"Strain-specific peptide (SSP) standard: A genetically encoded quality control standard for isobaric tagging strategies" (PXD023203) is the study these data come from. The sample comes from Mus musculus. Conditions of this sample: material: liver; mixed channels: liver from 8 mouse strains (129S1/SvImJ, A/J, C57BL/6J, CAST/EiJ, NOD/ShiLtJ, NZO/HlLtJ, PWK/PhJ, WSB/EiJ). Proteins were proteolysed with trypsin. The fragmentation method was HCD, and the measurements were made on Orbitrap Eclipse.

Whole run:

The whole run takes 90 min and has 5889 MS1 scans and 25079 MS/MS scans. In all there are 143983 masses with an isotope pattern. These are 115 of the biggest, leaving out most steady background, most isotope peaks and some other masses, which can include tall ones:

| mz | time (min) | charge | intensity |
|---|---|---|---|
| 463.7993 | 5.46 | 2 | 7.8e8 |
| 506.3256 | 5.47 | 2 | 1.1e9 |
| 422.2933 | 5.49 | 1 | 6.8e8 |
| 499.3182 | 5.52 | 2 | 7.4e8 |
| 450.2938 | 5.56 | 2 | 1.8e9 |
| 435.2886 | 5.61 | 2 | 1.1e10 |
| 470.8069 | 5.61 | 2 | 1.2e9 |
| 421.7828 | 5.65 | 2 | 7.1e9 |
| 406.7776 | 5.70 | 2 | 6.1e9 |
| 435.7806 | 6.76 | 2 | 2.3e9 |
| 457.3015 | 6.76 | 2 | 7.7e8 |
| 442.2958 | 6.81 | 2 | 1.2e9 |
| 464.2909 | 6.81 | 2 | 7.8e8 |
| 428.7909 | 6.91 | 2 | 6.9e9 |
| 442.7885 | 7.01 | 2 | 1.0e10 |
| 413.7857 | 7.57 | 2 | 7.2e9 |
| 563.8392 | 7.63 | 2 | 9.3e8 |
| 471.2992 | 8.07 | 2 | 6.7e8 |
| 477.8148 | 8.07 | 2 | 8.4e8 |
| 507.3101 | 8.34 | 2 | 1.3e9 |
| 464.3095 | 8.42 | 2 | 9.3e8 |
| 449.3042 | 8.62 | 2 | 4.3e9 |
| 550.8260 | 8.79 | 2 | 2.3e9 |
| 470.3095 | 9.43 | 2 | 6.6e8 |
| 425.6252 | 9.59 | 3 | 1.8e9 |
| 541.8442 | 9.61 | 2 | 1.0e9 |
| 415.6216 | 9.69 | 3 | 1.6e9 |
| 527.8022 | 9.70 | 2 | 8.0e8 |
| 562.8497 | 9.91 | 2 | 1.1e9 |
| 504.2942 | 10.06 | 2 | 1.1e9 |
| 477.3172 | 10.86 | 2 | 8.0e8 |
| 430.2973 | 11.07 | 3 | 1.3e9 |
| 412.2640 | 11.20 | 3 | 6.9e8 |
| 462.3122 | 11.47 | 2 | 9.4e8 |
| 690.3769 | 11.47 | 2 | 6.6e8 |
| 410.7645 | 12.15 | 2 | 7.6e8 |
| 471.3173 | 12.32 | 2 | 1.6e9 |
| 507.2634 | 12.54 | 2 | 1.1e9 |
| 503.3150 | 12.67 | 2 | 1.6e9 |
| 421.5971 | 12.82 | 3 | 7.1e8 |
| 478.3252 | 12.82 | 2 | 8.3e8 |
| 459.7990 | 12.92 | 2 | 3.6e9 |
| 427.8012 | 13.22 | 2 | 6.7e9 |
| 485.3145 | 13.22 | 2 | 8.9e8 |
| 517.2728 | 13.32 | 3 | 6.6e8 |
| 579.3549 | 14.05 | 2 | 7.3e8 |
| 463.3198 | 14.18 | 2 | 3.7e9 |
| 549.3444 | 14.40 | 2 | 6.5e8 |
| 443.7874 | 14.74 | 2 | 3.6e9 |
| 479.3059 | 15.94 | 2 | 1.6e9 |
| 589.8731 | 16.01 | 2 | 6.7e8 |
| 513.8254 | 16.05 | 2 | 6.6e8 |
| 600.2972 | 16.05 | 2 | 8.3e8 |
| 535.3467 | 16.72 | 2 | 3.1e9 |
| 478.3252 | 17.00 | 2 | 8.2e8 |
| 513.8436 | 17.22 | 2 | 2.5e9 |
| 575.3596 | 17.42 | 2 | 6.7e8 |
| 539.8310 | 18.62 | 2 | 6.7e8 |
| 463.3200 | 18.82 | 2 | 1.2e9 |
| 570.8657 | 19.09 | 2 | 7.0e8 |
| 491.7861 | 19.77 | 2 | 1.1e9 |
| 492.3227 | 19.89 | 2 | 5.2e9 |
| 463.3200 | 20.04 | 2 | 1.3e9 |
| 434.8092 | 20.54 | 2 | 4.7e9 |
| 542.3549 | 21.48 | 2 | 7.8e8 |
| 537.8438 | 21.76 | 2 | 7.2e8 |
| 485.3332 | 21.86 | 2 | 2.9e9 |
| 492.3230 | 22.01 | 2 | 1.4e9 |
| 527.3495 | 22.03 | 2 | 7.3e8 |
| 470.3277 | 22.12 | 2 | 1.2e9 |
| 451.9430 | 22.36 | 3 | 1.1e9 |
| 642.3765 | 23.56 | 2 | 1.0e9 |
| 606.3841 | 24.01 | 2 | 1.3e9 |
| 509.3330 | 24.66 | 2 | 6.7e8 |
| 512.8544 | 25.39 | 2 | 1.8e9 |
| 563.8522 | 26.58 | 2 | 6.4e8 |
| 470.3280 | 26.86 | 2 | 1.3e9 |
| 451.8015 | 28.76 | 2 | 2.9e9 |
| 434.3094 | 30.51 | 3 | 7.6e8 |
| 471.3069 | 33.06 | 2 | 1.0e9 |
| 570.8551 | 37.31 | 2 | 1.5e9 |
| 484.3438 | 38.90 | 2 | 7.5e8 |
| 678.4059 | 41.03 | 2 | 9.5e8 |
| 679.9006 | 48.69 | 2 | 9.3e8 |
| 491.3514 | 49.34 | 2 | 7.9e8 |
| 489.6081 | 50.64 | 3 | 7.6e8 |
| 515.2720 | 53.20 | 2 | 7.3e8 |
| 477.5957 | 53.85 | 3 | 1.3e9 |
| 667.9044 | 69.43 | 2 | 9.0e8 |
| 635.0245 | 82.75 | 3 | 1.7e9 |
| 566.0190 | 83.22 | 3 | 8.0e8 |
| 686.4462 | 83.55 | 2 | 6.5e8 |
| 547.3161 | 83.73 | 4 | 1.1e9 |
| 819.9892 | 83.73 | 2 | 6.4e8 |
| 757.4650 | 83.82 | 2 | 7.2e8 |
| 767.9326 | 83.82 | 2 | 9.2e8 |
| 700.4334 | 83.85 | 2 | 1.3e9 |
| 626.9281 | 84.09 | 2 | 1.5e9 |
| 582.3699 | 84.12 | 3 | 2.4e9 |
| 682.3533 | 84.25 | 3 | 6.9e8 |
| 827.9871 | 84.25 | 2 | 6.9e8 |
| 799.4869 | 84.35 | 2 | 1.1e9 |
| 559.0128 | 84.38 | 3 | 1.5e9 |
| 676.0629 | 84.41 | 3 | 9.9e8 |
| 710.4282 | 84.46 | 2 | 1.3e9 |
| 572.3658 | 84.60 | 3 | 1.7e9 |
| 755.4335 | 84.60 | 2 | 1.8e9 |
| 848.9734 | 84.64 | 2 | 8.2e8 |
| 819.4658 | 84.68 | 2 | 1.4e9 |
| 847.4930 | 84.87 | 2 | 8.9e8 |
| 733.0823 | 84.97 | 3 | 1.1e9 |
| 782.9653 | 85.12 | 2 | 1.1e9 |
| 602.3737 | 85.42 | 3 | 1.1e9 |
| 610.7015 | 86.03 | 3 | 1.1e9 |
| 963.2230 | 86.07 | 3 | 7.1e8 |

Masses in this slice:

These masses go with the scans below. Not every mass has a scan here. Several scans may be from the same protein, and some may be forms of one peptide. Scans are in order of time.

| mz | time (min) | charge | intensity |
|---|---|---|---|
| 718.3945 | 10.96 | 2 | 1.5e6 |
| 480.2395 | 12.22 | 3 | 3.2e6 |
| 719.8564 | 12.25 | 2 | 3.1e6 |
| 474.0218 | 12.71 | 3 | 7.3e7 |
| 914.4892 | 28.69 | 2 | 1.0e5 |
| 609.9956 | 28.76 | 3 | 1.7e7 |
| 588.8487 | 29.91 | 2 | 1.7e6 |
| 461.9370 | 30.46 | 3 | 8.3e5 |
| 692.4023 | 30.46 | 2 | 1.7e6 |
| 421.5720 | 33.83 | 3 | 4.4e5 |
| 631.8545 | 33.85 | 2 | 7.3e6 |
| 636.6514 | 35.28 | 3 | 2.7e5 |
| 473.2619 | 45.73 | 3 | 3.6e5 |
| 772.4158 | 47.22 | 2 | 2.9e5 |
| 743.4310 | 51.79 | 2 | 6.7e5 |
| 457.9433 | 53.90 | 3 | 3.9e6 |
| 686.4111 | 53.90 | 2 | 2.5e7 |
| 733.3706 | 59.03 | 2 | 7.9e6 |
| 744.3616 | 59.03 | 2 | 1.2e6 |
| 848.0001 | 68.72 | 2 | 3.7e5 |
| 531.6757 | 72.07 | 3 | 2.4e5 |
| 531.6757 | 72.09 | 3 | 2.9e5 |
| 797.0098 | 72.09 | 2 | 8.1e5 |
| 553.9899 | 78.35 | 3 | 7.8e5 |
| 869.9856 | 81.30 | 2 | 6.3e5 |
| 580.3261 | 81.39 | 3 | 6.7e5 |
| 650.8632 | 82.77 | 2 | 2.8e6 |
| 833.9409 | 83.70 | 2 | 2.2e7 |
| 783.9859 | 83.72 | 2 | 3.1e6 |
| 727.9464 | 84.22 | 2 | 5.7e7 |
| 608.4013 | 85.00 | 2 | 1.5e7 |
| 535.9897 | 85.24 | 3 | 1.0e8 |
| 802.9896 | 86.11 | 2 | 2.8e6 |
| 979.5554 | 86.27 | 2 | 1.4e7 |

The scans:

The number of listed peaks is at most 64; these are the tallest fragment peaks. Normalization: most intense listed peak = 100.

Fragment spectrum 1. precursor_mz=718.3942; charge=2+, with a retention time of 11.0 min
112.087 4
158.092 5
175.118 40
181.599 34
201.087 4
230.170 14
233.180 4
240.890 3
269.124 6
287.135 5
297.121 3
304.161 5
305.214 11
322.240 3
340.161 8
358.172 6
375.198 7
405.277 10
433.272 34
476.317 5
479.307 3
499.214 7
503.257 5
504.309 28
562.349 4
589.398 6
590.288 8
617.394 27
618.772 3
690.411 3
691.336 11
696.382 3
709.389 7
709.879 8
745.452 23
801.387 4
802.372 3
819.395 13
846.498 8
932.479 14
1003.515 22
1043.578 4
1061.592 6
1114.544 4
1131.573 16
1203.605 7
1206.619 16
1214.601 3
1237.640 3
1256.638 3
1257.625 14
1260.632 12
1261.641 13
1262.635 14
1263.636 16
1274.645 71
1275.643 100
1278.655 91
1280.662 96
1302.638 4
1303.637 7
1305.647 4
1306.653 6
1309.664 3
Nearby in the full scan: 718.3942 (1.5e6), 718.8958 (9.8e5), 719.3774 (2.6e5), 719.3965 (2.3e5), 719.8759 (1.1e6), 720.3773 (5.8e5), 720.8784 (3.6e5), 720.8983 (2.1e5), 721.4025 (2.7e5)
Ions assigned:
175.12  y1 +R
304.16  y2 +E
375.20  y3 +A
503.26  y4 +Q
590.29  y5 +S
691.34  y6 +T
819.40  y7 +Q
932.48  y8 +L
1003.52  y9 +A
433.27  b1 +[TMTpro]-Q
504.31  b2 +A
617.39  b3 +L
745.45  b4 +Q
846.50  b5 +T
1061.59  b7 +SQ
158.09  y1-NH3
287.14  y2-NH3
358.17  y3-NH3
801.39  y7-H2O
802.37  y7-NH3
1043.58  b7-H2O
405.28  a1
476.32  a2
589.40  a3
709.39  p-H2O 2+
709.88  p-NH3 2+
112.09  immonium R-NH3
305.21  tag ion
Candidate peptides:
* [TMTpro]-QALQTSQAER 99%

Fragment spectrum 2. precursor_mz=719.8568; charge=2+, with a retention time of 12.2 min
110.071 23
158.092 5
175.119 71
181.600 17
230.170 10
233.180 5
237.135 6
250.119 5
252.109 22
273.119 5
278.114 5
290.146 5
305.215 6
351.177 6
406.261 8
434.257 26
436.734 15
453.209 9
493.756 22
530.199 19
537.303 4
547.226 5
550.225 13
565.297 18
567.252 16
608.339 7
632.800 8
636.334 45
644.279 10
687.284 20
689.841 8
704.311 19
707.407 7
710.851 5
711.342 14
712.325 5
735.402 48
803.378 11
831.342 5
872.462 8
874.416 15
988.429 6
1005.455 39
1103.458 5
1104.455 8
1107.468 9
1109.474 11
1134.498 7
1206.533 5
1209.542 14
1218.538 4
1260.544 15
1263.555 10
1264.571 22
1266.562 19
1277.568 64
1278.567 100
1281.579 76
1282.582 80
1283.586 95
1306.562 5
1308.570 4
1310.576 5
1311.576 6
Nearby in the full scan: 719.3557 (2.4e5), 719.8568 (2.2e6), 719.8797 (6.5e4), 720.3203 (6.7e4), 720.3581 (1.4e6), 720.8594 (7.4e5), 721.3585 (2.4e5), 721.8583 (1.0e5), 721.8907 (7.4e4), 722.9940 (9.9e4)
Ions assigned:
175.12  y1 +R
290.15  y2 +D
453.21  y3 +Y
567.25  y4 +N
704.31  y5 +H
803.38  y6 +V
874.42  y7 +A
1005.46  y8 +M
434.26  b1 +[TMTpro]-E
565.30  b2 +M
636.33  b3 +A
735.40  b4 +V
872.46  b5 +H
436.73  b5 2+
493.76  b6 2+ +N
632.80  b8 2+ +YD
158.09  y1-NH3
273.12  y2-NH3
550.23  y4-NH3
687.28  y5-NH3
988.43  y8-NH3
406.26  a1
537.30  a2
608.34  a3
707.41  a4
710.85  p-H2O 2+
711.34  p-NH3 2+
237.14  internal VH
250.12  internal NY-CO
252.11  internal HN
278.11  internal NY
351.18  internal VHN
530.20  internal HNYD
110.07  immonium H
305.22  tag ion
Candidate peptides:
* [TMTpro]-EMAVHNYDR 99%

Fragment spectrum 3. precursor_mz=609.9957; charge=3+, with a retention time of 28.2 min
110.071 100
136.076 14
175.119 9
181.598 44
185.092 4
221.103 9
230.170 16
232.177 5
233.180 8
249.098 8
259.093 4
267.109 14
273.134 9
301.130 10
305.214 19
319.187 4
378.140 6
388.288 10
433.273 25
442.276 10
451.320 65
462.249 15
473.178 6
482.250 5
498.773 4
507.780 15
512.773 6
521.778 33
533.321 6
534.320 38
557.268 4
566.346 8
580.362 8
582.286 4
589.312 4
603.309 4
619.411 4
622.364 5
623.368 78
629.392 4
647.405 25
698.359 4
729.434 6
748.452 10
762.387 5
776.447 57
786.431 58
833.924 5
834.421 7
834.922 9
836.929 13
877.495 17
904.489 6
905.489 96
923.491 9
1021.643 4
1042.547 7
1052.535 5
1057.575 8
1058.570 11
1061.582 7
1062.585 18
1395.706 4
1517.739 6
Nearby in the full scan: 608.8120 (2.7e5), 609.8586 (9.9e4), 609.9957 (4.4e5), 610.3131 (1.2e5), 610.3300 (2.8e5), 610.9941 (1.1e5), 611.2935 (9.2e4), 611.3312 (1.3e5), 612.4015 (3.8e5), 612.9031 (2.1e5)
Ions assigned:
451.32  y1 +K[TMTpro]
566.35  y2 +D
623.37  y3 +G
786.43  y4 +Y
923.49  y5 +H
462.25  y5 2+
1052.54  y6 +E
1395.71  y9 +TLE
698.36  y9 2+
433.27  b1 +[TMTpro]-Q
534.32  b2 +T
647.41  b3 +L
776.45  b4 +E
905.49  b5 +E
1042.55  b6 +H
521.78  b6 2+
603.31  b7 2+ +Y
582.29  y7-H2O 2+
629.39  b3-H2O
512.77  b6-H2O 2+
619.41  a3
748.45  a4
877.50  a5
249.10  internal EH-H2O
259.09  internal EE
267.11  internal EH
273.13  internal HY-CO
301.13  internal HY
473.18  internal HYGD
110.07  immonium H
136.08  immonium Y
305.21  tag ion
Candidate peptides:
* [TMTpro]-QTLEEHYGDK[TMTpro] 99%

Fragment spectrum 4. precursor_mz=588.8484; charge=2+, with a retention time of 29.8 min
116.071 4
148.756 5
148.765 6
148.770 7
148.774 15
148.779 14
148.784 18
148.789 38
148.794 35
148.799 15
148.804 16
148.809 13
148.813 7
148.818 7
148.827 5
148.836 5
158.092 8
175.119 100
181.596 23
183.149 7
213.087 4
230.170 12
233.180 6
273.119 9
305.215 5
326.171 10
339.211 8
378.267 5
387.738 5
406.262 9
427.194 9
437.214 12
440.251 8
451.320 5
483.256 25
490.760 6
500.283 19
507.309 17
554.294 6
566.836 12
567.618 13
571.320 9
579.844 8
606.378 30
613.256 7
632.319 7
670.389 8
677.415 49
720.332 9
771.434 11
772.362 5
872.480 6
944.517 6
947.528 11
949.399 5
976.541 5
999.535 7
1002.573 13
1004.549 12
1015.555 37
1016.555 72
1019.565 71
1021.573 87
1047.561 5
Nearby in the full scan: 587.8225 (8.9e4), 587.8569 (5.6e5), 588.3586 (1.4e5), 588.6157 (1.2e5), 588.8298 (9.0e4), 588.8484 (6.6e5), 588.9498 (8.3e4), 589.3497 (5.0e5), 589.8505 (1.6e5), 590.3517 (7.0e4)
Ions assigned:
175.12  y1 +R
500.28  y4 +PLD
571.32  y5 +A
670.39  y6 +V
771.43  y7 +T
406.26  b1 +[TMTpro]-T
507.31  b2 +T
606.38  b3 +V
677.42  b4 +A
1002.57  b7 +PLD
158.09  y1-NH3
273.12  y2-NH3
483.26  y4-NH3
554.29  y5-NH3
378.27  a1
579.84  p-H2O 2+
326.17  internal PLD
305.22  tag ion
Candidate peptides:
* [TMTpro]-TTVAPLDR 99%

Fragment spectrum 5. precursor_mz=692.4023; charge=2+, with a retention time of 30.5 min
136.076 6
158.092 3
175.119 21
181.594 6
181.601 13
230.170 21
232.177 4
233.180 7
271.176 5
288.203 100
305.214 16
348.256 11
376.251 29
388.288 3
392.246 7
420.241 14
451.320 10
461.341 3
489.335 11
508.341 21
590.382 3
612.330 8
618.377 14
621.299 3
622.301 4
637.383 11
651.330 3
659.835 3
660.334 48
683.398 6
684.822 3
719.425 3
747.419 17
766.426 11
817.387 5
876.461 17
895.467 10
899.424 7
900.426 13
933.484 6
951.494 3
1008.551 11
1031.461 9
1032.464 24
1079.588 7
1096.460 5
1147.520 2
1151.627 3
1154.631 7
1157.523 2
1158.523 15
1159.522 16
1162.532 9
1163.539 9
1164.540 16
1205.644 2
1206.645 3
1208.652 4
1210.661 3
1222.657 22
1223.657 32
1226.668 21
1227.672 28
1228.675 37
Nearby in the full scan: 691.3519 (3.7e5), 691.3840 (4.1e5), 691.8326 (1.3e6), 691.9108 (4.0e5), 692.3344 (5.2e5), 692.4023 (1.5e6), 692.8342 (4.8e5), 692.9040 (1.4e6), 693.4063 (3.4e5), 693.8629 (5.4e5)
Ions assigned:
451.32  y1 +K[TMTpro]
508.34  y2 +G
637.38  y3 +E
766.43  y4 +E
895.47  y5 +E
1008.55  y6 +L
376.25  b1 +[TMTpro]-A
489.34  b2 +L
618.38  b3 +E
747.42  b4 +E
876.46  b5 +E
933.48  b6 +G
348.26  a1
461.34  a2
590.38  a3
719.43  a4
683.40  p-H2O 2+
305.21  tag ion
Candidate peptides:
* [TMTpro]-ALEEEGK[TMTpro] 99%

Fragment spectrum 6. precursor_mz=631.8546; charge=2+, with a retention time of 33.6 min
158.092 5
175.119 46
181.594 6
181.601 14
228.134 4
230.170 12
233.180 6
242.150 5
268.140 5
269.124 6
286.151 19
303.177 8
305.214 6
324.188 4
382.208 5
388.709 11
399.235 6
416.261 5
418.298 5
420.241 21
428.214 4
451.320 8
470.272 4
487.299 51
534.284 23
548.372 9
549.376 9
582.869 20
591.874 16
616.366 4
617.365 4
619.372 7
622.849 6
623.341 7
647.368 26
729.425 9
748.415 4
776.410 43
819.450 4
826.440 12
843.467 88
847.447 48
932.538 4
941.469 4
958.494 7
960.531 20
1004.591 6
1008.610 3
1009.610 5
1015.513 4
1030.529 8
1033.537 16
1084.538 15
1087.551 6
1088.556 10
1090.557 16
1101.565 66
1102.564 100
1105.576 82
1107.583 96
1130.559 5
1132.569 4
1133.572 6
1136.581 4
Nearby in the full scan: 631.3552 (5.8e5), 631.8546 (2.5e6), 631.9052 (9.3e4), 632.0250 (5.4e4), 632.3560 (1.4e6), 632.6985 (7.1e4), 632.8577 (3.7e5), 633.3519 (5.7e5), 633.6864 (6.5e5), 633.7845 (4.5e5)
Ions assigned:
175.12  y1 +R
303.18  y2 +Q
416.26  y3 +L
487.30  y4 +A
729.43  y6 +LE
843.47  y7 +N
420.24  b1 +[TMTpro]-D
534.28  b2 +N
647.37  b3 +L
776.41  b4 +E
847.45  b5 +A
960.53  b6 +L
158.09  y1-NH3
286.15  y2-NH3
399.24  y3-NH3
470.27  y4-NH3
826.44  y7-NH3
619.37  a3
748.42  a4
819.45  a5
932.54  a6
622.85  p-H2O 2+
623.34  p-NH3 2+
228.13  internal NL
242.15  internal LQ
428.21  internal NLEA
305.21  tag ion
Candidate peptides:
* [TMTpro]-DNLEALQR 99%

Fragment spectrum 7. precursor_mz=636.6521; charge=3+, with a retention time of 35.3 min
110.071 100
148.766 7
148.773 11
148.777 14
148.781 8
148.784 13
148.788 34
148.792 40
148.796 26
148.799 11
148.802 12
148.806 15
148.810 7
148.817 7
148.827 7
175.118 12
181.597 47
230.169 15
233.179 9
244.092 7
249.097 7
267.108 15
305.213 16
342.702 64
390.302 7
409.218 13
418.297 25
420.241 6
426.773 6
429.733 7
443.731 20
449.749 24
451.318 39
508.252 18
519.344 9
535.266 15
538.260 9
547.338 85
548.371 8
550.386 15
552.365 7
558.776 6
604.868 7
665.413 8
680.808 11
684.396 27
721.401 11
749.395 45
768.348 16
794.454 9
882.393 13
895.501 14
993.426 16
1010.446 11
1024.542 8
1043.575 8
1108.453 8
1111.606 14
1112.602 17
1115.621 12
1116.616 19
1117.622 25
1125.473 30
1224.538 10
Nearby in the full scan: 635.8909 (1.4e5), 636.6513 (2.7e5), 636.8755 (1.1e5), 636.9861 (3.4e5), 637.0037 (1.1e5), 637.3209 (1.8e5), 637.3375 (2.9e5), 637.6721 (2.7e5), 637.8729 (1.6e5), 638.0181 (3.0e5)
Ions assigned:
175.12  y1 +R
409.22  y3 +FS
538.26  y4 +E
768.35  y6 +TE
882.39  y7 +N
1010.45  y8 +Q
1125.47  y9 +D
1224.54  y10 +V
418.30  b1 +[TMTpro]-I
547.34  b2 +E
684.40  b3 +H
342.70  b3 2+
449.75  b5 2+ +VD
993.43  y8-NH3
1108.45  y9-NH3
390.30  a1
519.34  a2
244.09  internal DQ
249.10  internal EH-H2O
267.11  internal EH
110.07  immonium H
305.21  tag ion
Candidate peptides:
* [TMTpro]-IEHVDQNTEEFSR 99%

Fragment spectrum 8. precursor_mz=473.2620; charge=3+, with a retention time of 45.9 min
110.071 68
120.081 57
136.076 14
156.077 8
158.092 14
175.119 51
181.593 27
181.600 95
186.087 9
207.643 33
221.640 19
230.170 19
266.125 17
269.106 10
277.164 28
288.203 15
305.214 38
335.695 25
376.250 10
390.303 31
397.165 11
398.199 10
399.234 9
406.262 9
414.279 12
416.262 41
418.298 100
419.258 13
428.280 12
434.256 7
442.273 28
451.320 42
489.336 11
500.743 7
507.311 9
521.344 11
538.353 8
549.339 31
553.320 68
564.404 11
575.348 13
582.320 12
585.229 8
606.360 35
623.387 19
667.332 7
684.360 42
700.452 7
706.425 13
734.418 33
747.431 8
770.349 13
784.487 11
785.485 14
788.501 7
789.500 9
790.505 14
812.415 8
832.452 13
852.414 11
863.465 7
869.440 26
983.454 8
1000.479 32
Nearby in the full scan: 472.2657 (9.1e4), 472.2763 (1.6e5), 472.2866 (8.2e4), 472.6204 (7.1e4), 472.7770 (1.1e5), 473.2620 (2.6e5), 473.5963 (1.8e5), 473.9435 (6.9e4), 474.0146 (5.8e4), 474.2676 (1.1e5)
Ions assigned:
175.12  y1 +R
288.20  y2 +L
416.26  y3 +Q
553.32  y4 +H
277.16  y4 2+
684.36  y5 +M
812.42  y6 +Q
869.44  y7 +G
1000.48  y8 +M
500.74  y8 2+
418.30  b1 +[TMTpro]-L
549.34  b2 +M
606.36  b3 +G
734.42  b4 +Q
158.09  y1-NH3
399.23  y3-NH3
667.33  y5-NH3
398.20  y6-NH3 2+
852.41  y7-NH3
983.45  y8-NH3
390.30  a1
521.34  a2
706.43  a4
186.09  internal GQ
266.13  internal HQ
269.11  internal MH
397.17  internal QMH
110.07  immonium H
305.21  tag ion
Candidate peptides:
* [TMTpro]-LMGQMHQLR 99%

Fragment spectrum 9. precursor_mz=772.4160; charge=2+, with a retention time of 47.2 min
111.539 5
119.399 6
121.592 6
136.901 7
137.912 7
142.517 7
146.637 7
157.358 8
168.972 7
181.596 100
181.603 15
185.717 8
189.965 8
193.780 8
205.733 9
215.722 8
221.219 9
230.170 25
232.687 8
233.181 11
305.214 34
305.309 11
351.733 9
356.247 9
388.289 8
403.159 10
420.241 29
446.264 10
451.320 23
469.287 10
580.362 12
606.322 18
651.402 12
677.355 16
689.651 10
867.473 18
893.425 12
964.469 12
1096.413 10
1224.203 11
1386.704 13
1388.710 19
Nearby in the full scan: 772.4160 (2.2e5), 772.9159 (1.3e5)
Ions assigned:
451.32  y1 +K[TMTpro]
580.36  y2 +E
651.40  y3 +A
867.47  y5 +SE
420.24  b1 +[TMTpro]-D
606.32  b2 +W
677.36  b3 +A
893.43  b5 +SE
964.47  b6 +A
305.21  tag ion
Candidate peptides:
* [TMTpro]-DWASEAEK[TMTpro] 99%

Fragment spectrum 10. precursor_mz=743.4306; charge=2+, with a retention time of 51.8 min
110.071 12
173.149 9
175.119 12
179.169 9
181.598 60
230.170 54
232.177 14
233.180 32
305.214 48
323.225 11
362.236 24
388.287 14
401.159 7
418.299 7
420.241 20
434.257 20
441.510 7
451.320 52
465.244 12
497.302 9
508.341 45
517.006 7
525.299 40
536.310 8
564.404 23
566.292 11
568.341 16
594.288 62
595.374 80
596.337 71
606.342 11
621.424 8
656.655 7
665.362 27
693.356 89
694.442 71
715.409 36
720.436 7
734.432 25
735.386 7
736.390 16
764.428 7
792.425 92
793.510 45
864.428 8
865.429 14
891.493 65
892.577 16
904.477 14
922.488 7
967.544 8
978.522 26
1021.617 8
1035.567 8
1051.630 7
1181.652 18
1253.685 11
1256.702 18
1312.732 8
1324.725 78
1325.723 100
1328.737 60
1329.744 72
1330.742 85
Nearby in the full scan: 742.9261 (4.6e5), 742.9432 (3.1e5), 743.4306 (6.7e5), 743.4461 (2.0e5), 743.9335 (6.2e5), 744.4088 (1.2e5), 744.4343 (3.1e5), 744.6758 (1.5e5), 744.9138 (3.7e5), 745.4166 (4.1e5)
Ions assigned:
451.32  y1 +K[TMTpro]
508.34  y2 +G
595.37  y3 +S
694.44  y4 +V
793.51  y5 +V
892.58  y6 +V
1021.62  y7 +E
362.24  b1 +[TMTpro]-G
465.24  b2 +C
594.29  b3 +E
693.36  b4 +V
792.43  b5 +V
891.49  b6 +V
978.52  b7 +S
566.29  a3
665.36  a4
764.43  a5
734.43  p-H2O 2+
305.21  tag ion
Candidate peptides:
* [TMTpro]-GCEVVVSGK[TMTpro] 99%

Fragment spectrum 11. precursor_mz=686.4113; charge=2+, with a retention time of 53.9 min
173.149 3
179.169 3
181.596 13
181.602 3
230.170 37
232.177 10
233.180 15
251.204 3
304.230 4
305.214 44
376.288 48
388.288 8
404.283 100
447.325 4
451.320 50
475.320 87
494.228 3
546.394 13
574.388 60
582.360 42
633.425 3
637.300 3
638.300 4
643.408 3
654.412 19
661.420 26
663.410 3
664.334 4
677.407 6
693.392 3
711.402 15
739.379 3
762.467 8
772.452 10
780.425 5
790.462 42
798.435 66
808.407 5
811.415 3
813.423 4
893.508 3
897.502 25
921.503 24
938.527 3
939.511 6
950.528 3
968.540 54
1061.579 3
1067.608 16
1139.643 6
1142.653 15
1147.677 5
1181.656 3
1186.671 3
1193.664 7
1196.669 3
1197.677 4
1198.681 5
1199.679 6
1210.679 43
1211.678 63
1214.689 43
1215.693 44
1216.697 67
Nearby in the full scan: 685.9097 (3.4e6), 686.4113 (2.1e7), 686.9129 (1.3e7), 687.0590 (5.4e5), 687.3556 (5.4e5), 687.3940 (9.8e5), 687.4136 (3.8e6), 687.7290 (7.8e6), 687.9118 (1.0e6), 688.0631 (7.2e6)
Ions assigned:
451.32  y1 +K[TMTpro]
582.36  y2 +M
711.40  y3 +E
798.44  y4 +S
897.50  y5 +V
968.54  y6 +A
404.28  b1 +[TMTpro]-V
475.32  b2 +A
574.39  b3 +V
661.42  b4 +S
790.46  b5 +E
921.50  b6 +M
693.39  y3-H2O
780.43  y4-H2O
950.53  y6-H2O
643.41  b4-H2O
772.45  b5-H2O
376.29  a1
447.33  a2
546.39  a3
633.43  a4
762.47  a5
893.51  a6
677.41  p-H2O 2+
305.21  tag ion
Candidate peptides:
* [TMTpro]-VAVSEMK[TMTpro] 99%

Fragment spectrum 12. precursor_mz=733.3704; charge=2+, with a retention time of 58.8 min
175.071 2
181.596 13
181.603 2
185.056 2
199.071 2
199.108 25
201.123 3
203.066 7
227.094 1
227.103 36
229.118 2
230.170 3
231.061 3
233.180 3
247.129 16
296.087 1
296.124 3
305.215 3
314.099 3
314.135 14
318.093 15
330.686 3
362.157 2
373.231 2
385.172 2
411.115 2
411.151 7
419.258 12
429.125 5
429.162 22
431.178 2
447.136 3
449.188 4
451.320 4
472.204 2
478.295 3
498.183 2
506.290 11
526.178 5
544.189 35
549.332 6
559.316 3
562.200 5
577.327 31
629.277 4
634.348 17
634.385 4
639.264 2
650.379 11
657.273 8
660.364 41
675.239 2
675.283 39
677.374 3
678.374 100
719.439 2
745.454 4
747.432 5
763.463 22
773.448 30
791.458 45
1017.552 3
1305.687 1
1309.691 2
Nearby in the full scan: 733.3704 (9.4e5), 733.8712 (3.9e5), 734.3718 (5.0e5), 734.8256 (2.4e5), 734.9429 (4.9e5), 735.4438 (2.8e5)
Ions assigned:
247.13  y2 +DL
362.16  y3 +D
449.19  y4 +S
675.28  y6 +PE
419.26  b1 +[TMTpro]-N
506.29  b2 +S
577.33  b3 +A
678.37  b4 +T
791.46  b5 +I
1017.55  b7 +PE
229.12  y2-H2O
431.18  y4-H2O
657.27  y6-H2O
559.32  b3-H2O
660.36  b4-H2O
773.45  b5-H2O
478.30  a2
549.33  a3
650.38  a4
763.46  a5
175.07  internal SD-CO
185.06  internal SD-H2O
199.11  internal PE-CO
203.07  internal SD
227.10  internal PE
231.06  internal DD
296.12  internal PES-H2O
314.14  internal PES
318.09  internal SDD
429.16  internal PESD
447.14  internal ESDD
544.19  internal PESDD
305.22  tag ion
Candidate peptides:
* [TMTpro]-NSATIPESDDL 99%

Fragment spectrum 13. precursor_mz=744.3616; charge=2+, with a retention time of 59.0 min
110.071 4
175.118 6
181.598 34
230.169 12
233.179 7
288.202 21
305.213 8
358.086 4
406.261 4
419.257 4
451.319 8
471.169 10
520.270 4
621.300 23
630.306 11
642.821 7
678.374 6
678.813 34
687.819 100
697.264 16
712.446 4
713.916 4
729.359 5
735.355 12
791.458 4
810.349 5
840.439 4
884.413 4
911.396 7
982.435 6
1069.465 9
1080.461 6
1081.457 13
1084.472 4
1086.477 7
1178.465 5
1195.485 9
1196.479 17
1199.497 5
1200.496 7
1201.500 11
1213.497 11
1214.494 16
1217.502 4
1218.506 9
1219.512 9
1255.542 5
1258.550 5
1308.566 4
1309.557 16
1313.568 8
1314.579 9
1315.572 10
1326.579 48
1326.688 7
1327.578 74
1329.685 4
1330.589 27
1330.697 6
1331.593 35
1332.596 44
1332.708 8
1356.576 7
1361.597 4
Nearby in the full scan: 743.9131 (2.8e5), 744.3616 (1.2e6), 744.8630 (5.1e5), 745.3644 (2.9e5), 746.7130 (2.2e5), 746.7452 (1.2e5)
Ions assigned:
471.17  y4
697.26  y6 +PE
810.35  y7 +I
911.40  y8 +T
982.44  y9 +A
1069.47  y10 +S
419.26  b1 +[TMTpro]-N
678.37  b4 +SAT
791.46  b5 +I
735.36  p-H2O 2+
305.21  tag ion
Candidate peptides:
* [TMTpro]-NSATIPESDDL with a sodium ion in place of a proton (+21.982 Da) (unlocalised) 40%

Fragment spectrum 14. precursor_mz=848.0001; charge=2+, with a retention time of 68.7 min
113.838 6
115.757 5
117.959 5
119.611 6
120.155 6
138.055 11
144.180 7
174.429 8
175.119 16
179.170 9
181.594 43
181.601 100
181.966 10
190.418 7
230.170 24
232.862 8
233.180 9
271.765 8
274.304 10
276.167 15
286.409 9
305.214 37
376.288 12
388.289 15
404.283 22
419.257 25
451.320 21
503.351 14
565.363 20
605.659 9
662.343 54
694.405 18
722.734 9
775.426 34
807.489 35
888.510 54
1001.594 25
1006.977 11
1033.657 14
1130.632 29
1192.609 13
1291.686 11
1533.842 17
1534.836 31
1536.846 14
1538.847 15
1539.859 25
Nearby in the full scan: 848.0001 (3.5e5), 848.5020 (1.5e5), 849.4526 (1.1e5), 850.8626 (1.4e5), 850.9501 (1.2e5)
Ions assigned:
451.32  y1 +K[TMTpro]
565.36  y2 +N
694.41  y3 +E
807.49  y4 +L
1033.66  y6 +LI
419.26  b1 +[TMTpro]-N
662.34  b3 +QD
775.43  b4 +L
888.51  b5 +I
1001.59  b6 +L
1130.63  b7 +E
305.21  tag ion
Candidate peptides:
* [TMTpro]-NQDLILENK[TMTpro] 99%

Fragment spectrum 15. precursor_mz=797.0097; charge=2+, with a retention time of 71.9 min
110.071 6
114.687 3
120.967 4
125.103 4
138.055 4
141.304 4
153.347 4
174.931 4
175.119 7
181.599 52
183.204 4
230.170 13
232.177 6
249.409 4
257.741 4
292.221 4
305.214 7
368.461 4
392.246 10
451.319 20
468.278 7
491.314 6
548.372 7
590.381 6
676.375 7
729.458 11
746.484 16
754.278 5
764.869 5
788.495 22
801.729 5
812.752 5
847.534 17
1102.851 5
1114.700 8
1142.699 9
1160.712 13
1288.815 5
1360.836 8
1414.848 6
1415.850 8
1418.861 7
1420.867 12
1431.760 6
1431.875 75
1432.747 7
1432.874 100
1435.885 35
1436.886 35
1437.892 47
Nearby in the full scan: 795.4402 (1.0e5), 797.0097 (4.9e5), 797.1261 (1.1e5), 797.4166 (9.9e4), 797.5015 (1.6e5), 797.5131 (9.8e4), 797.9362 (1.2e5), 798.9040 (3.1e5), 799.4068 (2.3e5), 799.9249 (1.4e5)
Ions assigned:
451.32  y1 +K[TMTpro]
847.53  y4 +PWI
392.25  b1 +[TMTpro]-S
491.31  b2 +V
590.38  b3 +V
746.48  b4 +R
1142.70  b7 +PWI
729.46  b4-NH3
1114.70  a7
788.50  p-NH3 2+
305.21  tag ion
Candidate peptides:
* [TMTpro]-SVVRPWIK[TMTpro] 99%

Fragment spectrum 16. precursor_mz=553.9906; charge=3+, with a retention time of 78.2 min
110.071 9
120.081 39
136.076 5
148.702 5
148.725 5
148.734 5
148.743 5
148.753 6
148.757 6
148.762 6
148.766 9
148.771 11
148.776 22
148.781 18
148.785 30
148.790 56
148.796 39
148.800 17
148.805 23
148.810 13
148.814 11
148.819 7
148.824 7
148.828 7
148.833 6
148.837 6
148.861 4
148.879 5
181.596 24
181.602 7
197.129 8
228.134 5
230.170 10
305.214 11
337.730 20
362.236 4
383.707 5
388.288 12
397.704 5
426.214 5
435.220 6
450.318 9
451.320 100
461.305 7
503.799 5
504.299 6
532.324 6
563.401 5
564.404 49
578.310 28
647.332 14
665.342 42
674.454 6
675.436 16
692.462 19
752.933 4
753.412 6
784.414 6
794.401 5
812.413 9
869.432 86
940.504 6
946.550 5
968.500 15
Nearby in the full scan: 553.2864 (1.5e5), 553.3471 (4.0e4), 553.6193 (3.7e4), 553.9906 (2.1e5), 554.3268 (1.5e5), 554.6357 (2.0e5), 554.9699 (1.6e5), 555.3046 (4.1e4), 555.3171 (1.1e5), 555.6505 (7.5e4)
Ions assigned:
451.32  y1 +K[TMTpro]
564.40  y2 +I
692.46  y3 +Q
362.24  b1 +[TMTpro]-G
578.31  b3 +TD
665.34  b4 +S
812.41  b5 +F
869.43  b6 +G
968.50  b7 +V
674.45  y3-H2O
675.44  y3-NH3
647.33  b4-H2O
794.40  b5-H2O
784.41  a5
940.50  a7
228.13  internal VQ
120.08  immonium F
305.21  tag ion
Candidate peptides:
* [TMTpro]-GTDSFGVQIK[TMTpro] 99%

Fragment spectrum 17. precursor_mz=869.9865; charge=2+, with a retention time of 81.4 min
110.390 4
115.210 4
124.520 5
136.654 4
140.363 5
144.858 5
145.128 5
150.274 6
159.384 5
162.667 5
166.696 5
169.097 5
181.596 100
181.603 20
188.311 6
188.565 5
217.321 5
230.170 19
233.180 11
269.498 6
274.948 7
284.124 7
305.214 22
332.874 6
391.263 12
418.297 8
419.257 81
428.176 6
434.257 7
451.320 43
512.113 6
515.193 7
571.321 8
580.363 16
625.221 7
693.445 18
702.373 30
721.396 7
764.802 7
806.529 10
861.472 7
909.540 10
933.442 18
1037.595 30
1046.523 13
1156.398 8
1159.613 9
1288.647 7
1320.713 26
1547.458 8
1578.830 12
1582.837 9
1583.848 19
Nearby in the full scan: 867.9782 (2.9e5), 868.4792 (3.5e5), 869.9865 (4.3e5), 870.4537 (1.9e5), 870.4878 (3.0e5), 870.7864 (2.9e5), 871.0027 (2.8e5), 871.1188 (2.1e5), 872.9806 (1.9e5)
Ions assigned:
451.32  y1 +K[TMTpro]
580.36  y2 +E
693.45  y3 +L
806.53  y4 +L
909.54  y5 +C
1037.60  y7 +GA
1320.71  y10 +PAD
419.26  b1 +[TMTpro]-N
702.37  b4 +PAD
933.44  b7 +GAC
1046.52  b8 +L
1159.61  b9 +L
1288.65  b10 +E
391.26  a1
861.47  p-NH3 2+
169.10  internal PA
284.12  internal PAD
515.19  internal PADGAC
305.21  tag ion
Candidate peptides:
* [TMTpro]-NPADGACLLEK[TMTpro] 99%

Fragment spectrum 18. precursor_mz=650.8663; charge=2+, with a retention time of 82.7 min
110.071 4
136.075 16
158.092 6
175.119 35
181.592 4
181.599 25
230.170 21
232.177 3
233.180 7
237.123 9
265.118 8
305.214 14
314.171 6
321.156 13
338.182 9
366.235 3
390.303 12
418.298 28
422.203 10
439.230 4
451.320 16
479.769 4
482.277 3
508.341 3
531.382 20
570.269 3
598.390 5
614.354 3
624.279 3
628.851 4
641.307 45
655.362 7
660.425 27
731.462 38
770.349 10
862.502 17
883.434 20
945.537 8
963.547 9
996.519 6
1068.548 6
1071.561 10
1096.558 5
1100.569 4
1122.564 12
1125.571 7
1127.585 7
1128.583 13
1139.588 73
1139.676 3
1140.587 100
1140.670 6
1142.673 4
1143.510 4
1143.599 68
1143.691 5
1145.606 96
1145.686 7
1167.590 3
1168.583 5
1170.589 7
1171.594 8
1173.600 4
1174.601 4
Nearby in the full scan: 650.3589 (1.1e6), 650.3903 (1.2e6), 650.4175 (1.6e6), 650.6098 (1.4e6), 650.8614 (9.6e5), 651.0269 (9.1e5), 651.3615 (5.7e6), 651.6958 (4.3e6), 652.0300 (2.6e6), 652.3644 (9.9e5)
Ions assigned:
175.12  y1 +R
338.18  y2 +Y
439.23  y3 +T
570.27  y4 +M
641.31  y5 +A
321.16  y5 2+
770.35  y6 +E
883.43  y7 +I
418.30  b1 +[TMTpro]-L
531.38  b2 +I
660.43  b3 +E
731.46  b4 +A
862.50  b5 +M
963.55  b6 +T
158.09  y1-NH3
422.20  y3-NH3
624.28  y5-NH3
945.54  b6-H2O
390.30  a1
314.17  internal IEA
136.08  immonium Y
305.21  tag ion
Candidate peptides:
* [TMTpro]-LIEAMTYR 99%

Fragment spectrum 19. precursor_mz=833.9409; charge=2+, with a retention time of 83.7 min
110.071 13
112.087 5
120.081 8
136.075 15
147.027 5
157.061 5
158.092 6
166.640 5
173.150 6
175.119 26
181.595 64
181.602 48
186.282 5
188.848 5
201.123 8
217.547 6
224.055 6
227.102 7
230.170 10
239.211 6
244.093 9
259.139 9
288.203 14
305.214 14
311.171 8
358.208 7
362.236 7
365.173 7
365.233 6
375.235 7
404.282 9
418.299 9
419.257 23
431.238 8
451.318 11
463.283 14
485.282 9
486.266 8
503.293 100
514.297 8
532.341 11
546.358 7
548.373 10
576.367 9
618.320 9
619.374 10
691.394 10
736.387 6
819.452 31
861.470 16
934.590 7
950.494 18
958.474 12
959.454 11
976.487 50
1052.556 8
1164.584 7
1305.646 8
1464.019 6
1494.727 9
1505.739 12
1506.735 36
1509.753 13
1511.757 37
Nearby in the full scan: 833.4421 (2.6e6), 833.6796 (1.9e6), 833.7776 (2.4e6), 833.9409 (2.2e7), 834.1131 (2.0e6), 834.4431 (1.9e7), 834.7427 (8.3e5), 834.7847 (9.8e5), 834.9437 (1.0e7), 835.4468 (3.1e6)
Ions assigned:
175.12  y1 +R
375.24  y3 +VT
503.29  y4 +Q
618.32  y5 +D
976.49  y8 +QMV
1305.65  y11 +TLD
362.24  b1 +[TMTpro]-G
463.28  b2 +T
576.37  b3 +L
691.39  b4 +D
819.45  b5 +Q
950.49  b6 +M
1164.58  b8 +VD
158.09  y1-NH3
259.14  y2-NH3
358.21  y3-NH3
485.28  y4-H2O
486.27  y4-NH3
958.47  y8-H2O
959.45  y8-NH3
548.37  a3
201.12  internal VT
244.09  internal DQ
112.09  immonium R-NH3
305.21  tag ion
Candidate peptides:
* [TMTpro]-GTLDQMVDQVTR 99%

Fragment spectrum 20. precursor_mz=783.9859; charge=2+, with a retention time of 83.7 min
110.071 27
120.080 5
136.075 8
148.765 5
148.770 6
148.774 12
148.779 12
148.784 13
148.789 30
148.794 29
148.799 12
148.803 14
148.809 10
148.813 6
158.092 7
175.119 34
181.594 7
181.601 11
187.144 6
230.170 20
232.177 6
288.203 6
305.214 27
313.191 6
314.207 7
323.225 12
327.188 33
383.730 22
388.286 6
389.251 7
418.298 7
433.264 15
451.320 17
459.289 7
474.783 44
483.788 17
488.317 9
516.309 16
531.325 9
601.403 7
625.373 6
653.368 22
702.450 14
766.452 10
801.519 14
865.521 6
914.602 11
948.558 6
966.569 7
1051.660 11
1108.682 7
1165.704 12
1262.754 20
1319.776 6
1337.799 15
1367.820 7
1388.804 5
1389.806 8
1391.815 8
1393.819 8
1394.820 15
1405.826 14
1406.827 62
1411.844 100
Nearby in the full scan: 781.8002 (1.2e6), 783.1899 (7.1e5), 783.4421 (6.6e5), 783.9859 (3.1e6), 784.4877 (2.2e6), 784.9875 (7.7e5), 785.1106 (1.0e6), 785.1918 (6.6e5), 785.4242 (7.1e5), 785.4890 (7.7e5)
Ions assigned:
175.12  y1 +R
288.20  y2 +L
389.25  y3 +T
488.32  y4 +V
601.40  y5 +L
702.45  y6 +T
801.52  y7 +V
914.60  y8 +L
1051.66  y9 +H
1108.68  y10 +G
1165.70  y11 +G
459.29  b2 +[TMTpro]-PG
516.31  b3 +G
653.37  b4 +H
766.45  b5 +L
865.52  b6 +V
433.26  b6 2+
966.57  b7 +T
483.79  b7 2+
158.09  y1-NH3
948.56  b7-H2O
474.78  b7-H2O 2+
531.33  b8-H2O 2+
625.37  a4
314.21  internal LVT
110.07  immonium H
305.21  tag ion
Candidate peptides:
* [TMTpro]-PGGHLVTLVTLR 99%

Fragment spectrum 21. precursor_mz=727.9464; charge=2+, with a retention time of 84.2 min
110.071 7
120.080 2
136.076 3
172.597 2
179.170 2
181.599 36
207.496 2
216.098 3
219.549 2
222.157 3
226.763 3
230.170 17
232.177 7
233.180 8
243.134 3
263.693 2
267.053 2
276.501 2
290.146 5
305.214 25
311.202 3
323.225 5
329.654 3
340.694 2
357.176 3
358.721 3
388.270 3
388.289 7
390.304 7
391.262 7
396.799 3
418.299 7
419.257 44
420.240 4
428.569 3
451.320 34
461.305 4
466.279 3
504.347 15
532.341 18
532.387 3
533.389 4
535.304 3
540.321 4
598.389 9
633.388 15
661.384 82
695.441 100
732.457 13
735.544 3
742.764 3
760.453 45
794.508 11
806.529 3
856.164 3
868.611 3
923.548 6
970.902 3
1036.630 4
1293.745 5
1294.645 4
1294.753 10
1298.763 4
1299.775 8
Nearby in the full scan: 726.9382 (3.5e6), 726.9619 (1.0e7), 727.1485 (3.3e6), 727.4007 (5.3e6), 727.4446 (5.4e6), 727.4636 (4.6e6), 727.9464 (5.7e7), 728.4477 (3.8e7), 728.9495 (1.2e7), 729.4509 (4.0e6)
Ions assigned:
451.32  y1 +K[TMTpro]
598.39  y2 +F
695.44  y3 +P
794.51  y4 +V
923.55  y5 +E
1036.63  y6 +I
419.26  b1 +[TMTpro]-N
532.34  b2 +I
661.38  b3 +E
760.45  b4 +V
391.26  a1
504.35  a2
633.39  a3
732.46  a4
243.13  internal IE
120.08  immonium F
305.21  tag ion
Candidate peptides:
* [TMTpro]-NIEVPFK[TMTpro] 99%

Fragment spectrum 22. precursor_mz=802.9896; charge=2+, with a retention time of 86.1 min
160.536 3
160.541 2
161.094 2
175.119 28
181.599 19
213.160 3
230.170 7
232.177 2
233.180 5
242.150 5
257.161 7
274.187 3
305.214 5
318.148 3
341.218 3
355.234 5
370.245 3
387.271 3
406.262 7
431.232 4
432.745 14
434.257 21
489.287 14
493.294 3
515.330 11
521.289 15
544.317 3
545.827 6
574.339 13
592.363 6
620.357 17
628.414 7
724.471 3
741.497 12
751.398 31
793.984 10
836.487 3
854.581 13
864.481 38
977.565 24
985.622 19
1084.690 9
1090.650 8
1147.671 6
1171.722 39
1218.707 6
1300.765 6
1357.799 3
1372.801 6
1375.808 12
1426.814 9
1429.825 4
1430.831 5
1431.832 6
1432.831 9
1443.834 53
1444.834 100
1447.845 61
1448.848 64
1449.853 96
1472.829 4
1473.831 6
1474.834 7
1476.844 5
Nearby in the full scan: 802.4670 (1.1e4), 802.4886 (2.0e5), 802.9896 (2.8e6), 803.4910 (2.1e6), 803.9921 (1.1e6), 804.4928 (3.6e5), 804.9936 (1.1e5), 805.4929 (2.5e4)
Ions assigned:
175.12  y1 +R
274.19  y2 +V
387.27  y3 +L
515.33  y5 +GA
628.41  y6 +I
741.50  y7 +I
854.58  y8 +I
985.62  y9 +M
1084.69  y10 +V
1171.72  y11 +S
434.26  b1 +[TMTpro]-E
521.29  b2 +S
620.36  b3 +V
751.40  b4 +M
864.48  b5 +I
977.57  b6 +I
1090.65  b7 +I
1147.67  b8 +G
1218.71  b9 +A
257.16  y2-NH3
370.25  y3-NH3
724.47  y7-NH3
406.26  a1
493.29  a2
592.36  a3
836.49  a5
793.98  p-H2O 2+
242.15  internal IGA
318.15  internal SVM
341.22  internal GALV
355.23  internal IIGA
431.23  internal SVMI
305.21  tag ion
Candidate peptides:
* [TMTpro]-ESVMIIIGALVR 99%

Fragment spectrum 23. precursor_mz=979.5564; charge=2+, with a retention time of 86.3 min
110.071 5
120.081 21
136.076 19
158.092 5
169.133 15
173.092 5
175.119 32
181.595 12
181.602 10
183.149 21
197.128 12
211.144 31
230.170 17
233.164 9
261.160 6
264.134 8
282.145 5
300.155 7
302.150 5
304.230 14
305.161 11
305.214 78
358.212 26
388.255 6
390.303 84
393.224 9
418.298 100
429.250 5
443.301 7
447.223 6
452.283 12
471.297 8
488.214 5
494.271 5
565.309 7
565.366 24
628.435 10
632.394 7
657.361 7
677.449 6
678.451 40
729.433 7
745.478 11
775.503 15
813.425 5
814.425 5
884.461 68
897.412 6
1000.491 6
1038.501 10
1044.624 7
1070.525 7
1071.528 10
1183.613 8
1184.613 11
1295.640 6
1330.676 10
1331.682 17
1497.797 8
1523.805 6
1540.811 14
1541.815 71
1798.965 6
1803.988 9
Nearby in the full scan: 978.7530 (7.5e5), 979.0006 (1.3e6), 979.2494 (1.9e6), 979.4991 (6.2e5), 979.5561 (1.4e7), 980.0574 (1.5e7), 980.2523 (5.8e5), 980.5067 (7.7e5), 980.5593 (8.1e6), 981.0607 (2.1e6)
Ions assigned:
175.12  y1 +R
393.22  y3 +AF
494.27  y4 +T
565.31  y5 +A
813.43  y7 +FT
884.46  y8 +A
1070.53  y10 +AD
1183.61  y11 +I
1330.68  y12 +F
1540.81  y14 +PI
418.30  b1 +[TMTpro]-L
628.44  b3 +PI
775.50  b4 +F
158.09  y1-NH3
305.16  y2-NH3
390.30  a1
300.16  internal IAD
358.21  internal PIF
447.22  internal FIAD
471.30  internal PIFI
657.36  internal PIFIAD
120.08  immonium F
305.21  tag ion
1184.61  y11 13C
Candidate peptides:
* [TMTpro]-LPIFIADAFTATAFR 99%

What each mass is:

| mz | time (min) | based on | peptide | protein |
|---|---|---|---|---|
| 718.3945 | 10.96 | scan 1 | [TMTpro]-QALQTSQAER | Cgn |
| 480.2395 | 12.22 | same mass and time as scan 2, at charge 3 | [TMTpro]-EMAVHNYDR | Mttp |
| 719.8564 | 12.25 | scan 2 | [TMTpro]-EMAVHNYDR | Mttp |
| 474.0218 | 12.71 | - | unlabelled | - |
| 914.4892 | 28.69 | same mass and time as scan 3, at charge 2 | [TMTpro]-QTLEEHYGDK[TMTpro] | Ester hydrolase C11orf54 homolog (Q91V76) |
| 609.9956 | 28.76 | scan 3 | [TMTpro]-QTLEEHYGDK[TMTpro] | Ester hydrolase C11orf54 homolog (Q91V76) |
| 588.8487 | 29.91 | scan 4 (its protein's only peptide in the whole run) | [TMTpro]-TTVAPLDR | Slc25a16 (rests on one peptide) |
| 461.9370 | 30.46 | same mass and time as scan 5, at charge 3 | [TMTpro]-ALEEEGK[TMTpro] | Cgn |
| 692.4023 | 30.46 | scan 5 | [TMTpro]-ALEEEGK[TMTpro] | Cgn |
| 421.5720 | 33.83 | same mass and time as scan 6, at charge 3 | [TMTpro]-DNLEALQR | Mttp |
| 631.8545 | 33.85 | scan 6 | [TMTpro]-DNLEALQR | Mttp |
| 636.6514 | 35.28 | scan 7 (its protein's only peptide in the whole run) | [TMTpro]-IEHVDQNTEEFSR | Parp4 (rests on one peptide) |
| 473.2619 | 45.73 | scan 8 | [TMTpro]-LMGQMHQLR | Golga5 |
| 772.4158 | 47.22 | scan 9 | [TMTpro]-DWASEAEK[TMTpro] | Cgn |
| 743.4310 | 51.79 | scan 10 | [TMTpro]-GCEVVVSGK[TMTpro] | Rps3 |
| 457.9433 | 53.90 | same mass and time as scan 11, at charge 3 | [TMTpro]-VAVSEMK[TMTpro] | Aco1 |
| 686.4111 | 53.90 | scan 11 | [TMTpro]-VAVSEMK[TMTpro] | Aco1 |
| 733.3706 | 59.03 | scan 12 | [TMTpro]-NSATIPESDDL | Hal |
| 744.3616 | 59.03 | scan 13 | [TMTpro]-NSATIPESDDL with a sodium ion in place of a proton (+21.982 Da); the site is not settled (only a guess) | Hal, if the peptide is right |
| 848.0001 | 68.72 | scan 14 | [TMTpro]-NQDLILENK[TMTpro] | Mia3 |
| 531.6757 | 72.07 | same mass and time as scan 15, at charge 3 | [TMTpro]-SVVRPWIK[TMTpro] | Hal |
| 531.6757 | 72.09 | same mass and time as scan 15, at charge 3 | [TMTpro]-SVVRPWIK[TMTpro] | Hal |
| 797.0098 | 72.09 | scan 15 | [TMTpro]-SVVRPWIK[TMTpro] | Hal |
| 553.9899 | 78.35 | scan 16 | [TMTpro]-GTDSFGVQIK[TMTpro] | Cgn |
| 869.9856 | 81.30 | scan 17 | [TMTpro]-NPADGACLLEK[TMTpro] | Ester hydrolase C11orf54 homolog (Q91V76) |
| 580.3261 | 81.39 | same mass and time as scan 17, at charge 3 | [TMTpro]-NPADGACLLEK[TMTpro] | Ester hydrolase C11orf54 homolog (Q91V76) |
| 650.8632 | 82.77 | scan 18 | [TMTpro]-LIEAMTYR | Bckdha |
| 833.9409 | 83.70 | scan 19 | [TMTpro]-GTLDQMVDQVTR | Afmid |
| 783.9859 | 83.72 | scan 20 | [TMTpro]-PGGHLVTLVTLR | Inmt |
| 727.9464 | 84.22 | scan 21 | [TMTpro]-NIEVPFK[TMTpro] | Aco1 |
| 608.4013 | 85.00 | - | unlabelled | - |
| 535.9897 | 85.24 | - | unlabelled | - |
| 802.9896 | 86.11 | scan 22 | [TMTpro]-ESVMIIIGALVR | Mttp |
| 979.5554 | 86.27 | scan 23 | [TMTpro]-LPIFIADAFTATAFR | Pbld1 (or a close relative) |

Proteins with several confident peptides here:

- Scans 1, 5, 9 and 16: 4 peptides of Cingulin (Cgn, P59242). These scans cover residues 68-77, 810-816, 884-891 and 908-917 of its 1191 residues.
- Scans 2, 6 and 22: 3 peptides of Microsomal triglyceride transfer protein large subunit (Mttp, O08601). These scans cover residues 114-121, 426-437 and 598-606 of its 894 residues.
- Scans 3 and 17: 2 peptides of Ester hydrolase C11orf54 homolog (Q91V76). These scans cover residues 134-144 and 190-199 of its 315 residues.
- Scans 11 and 21: 2 peptides of Cytoplasmic aconitate hydratase (Aco1, P28271). These scans cover residues 73-79 and 380-386 of its 889 residues.
- Scans 12 and 15: 2 peptides of Histidine ammonia-lyase (Hal, P35492). These scans cover residues 585-592 and 647-657 of its 657 residues. Scan 13 may belong here too.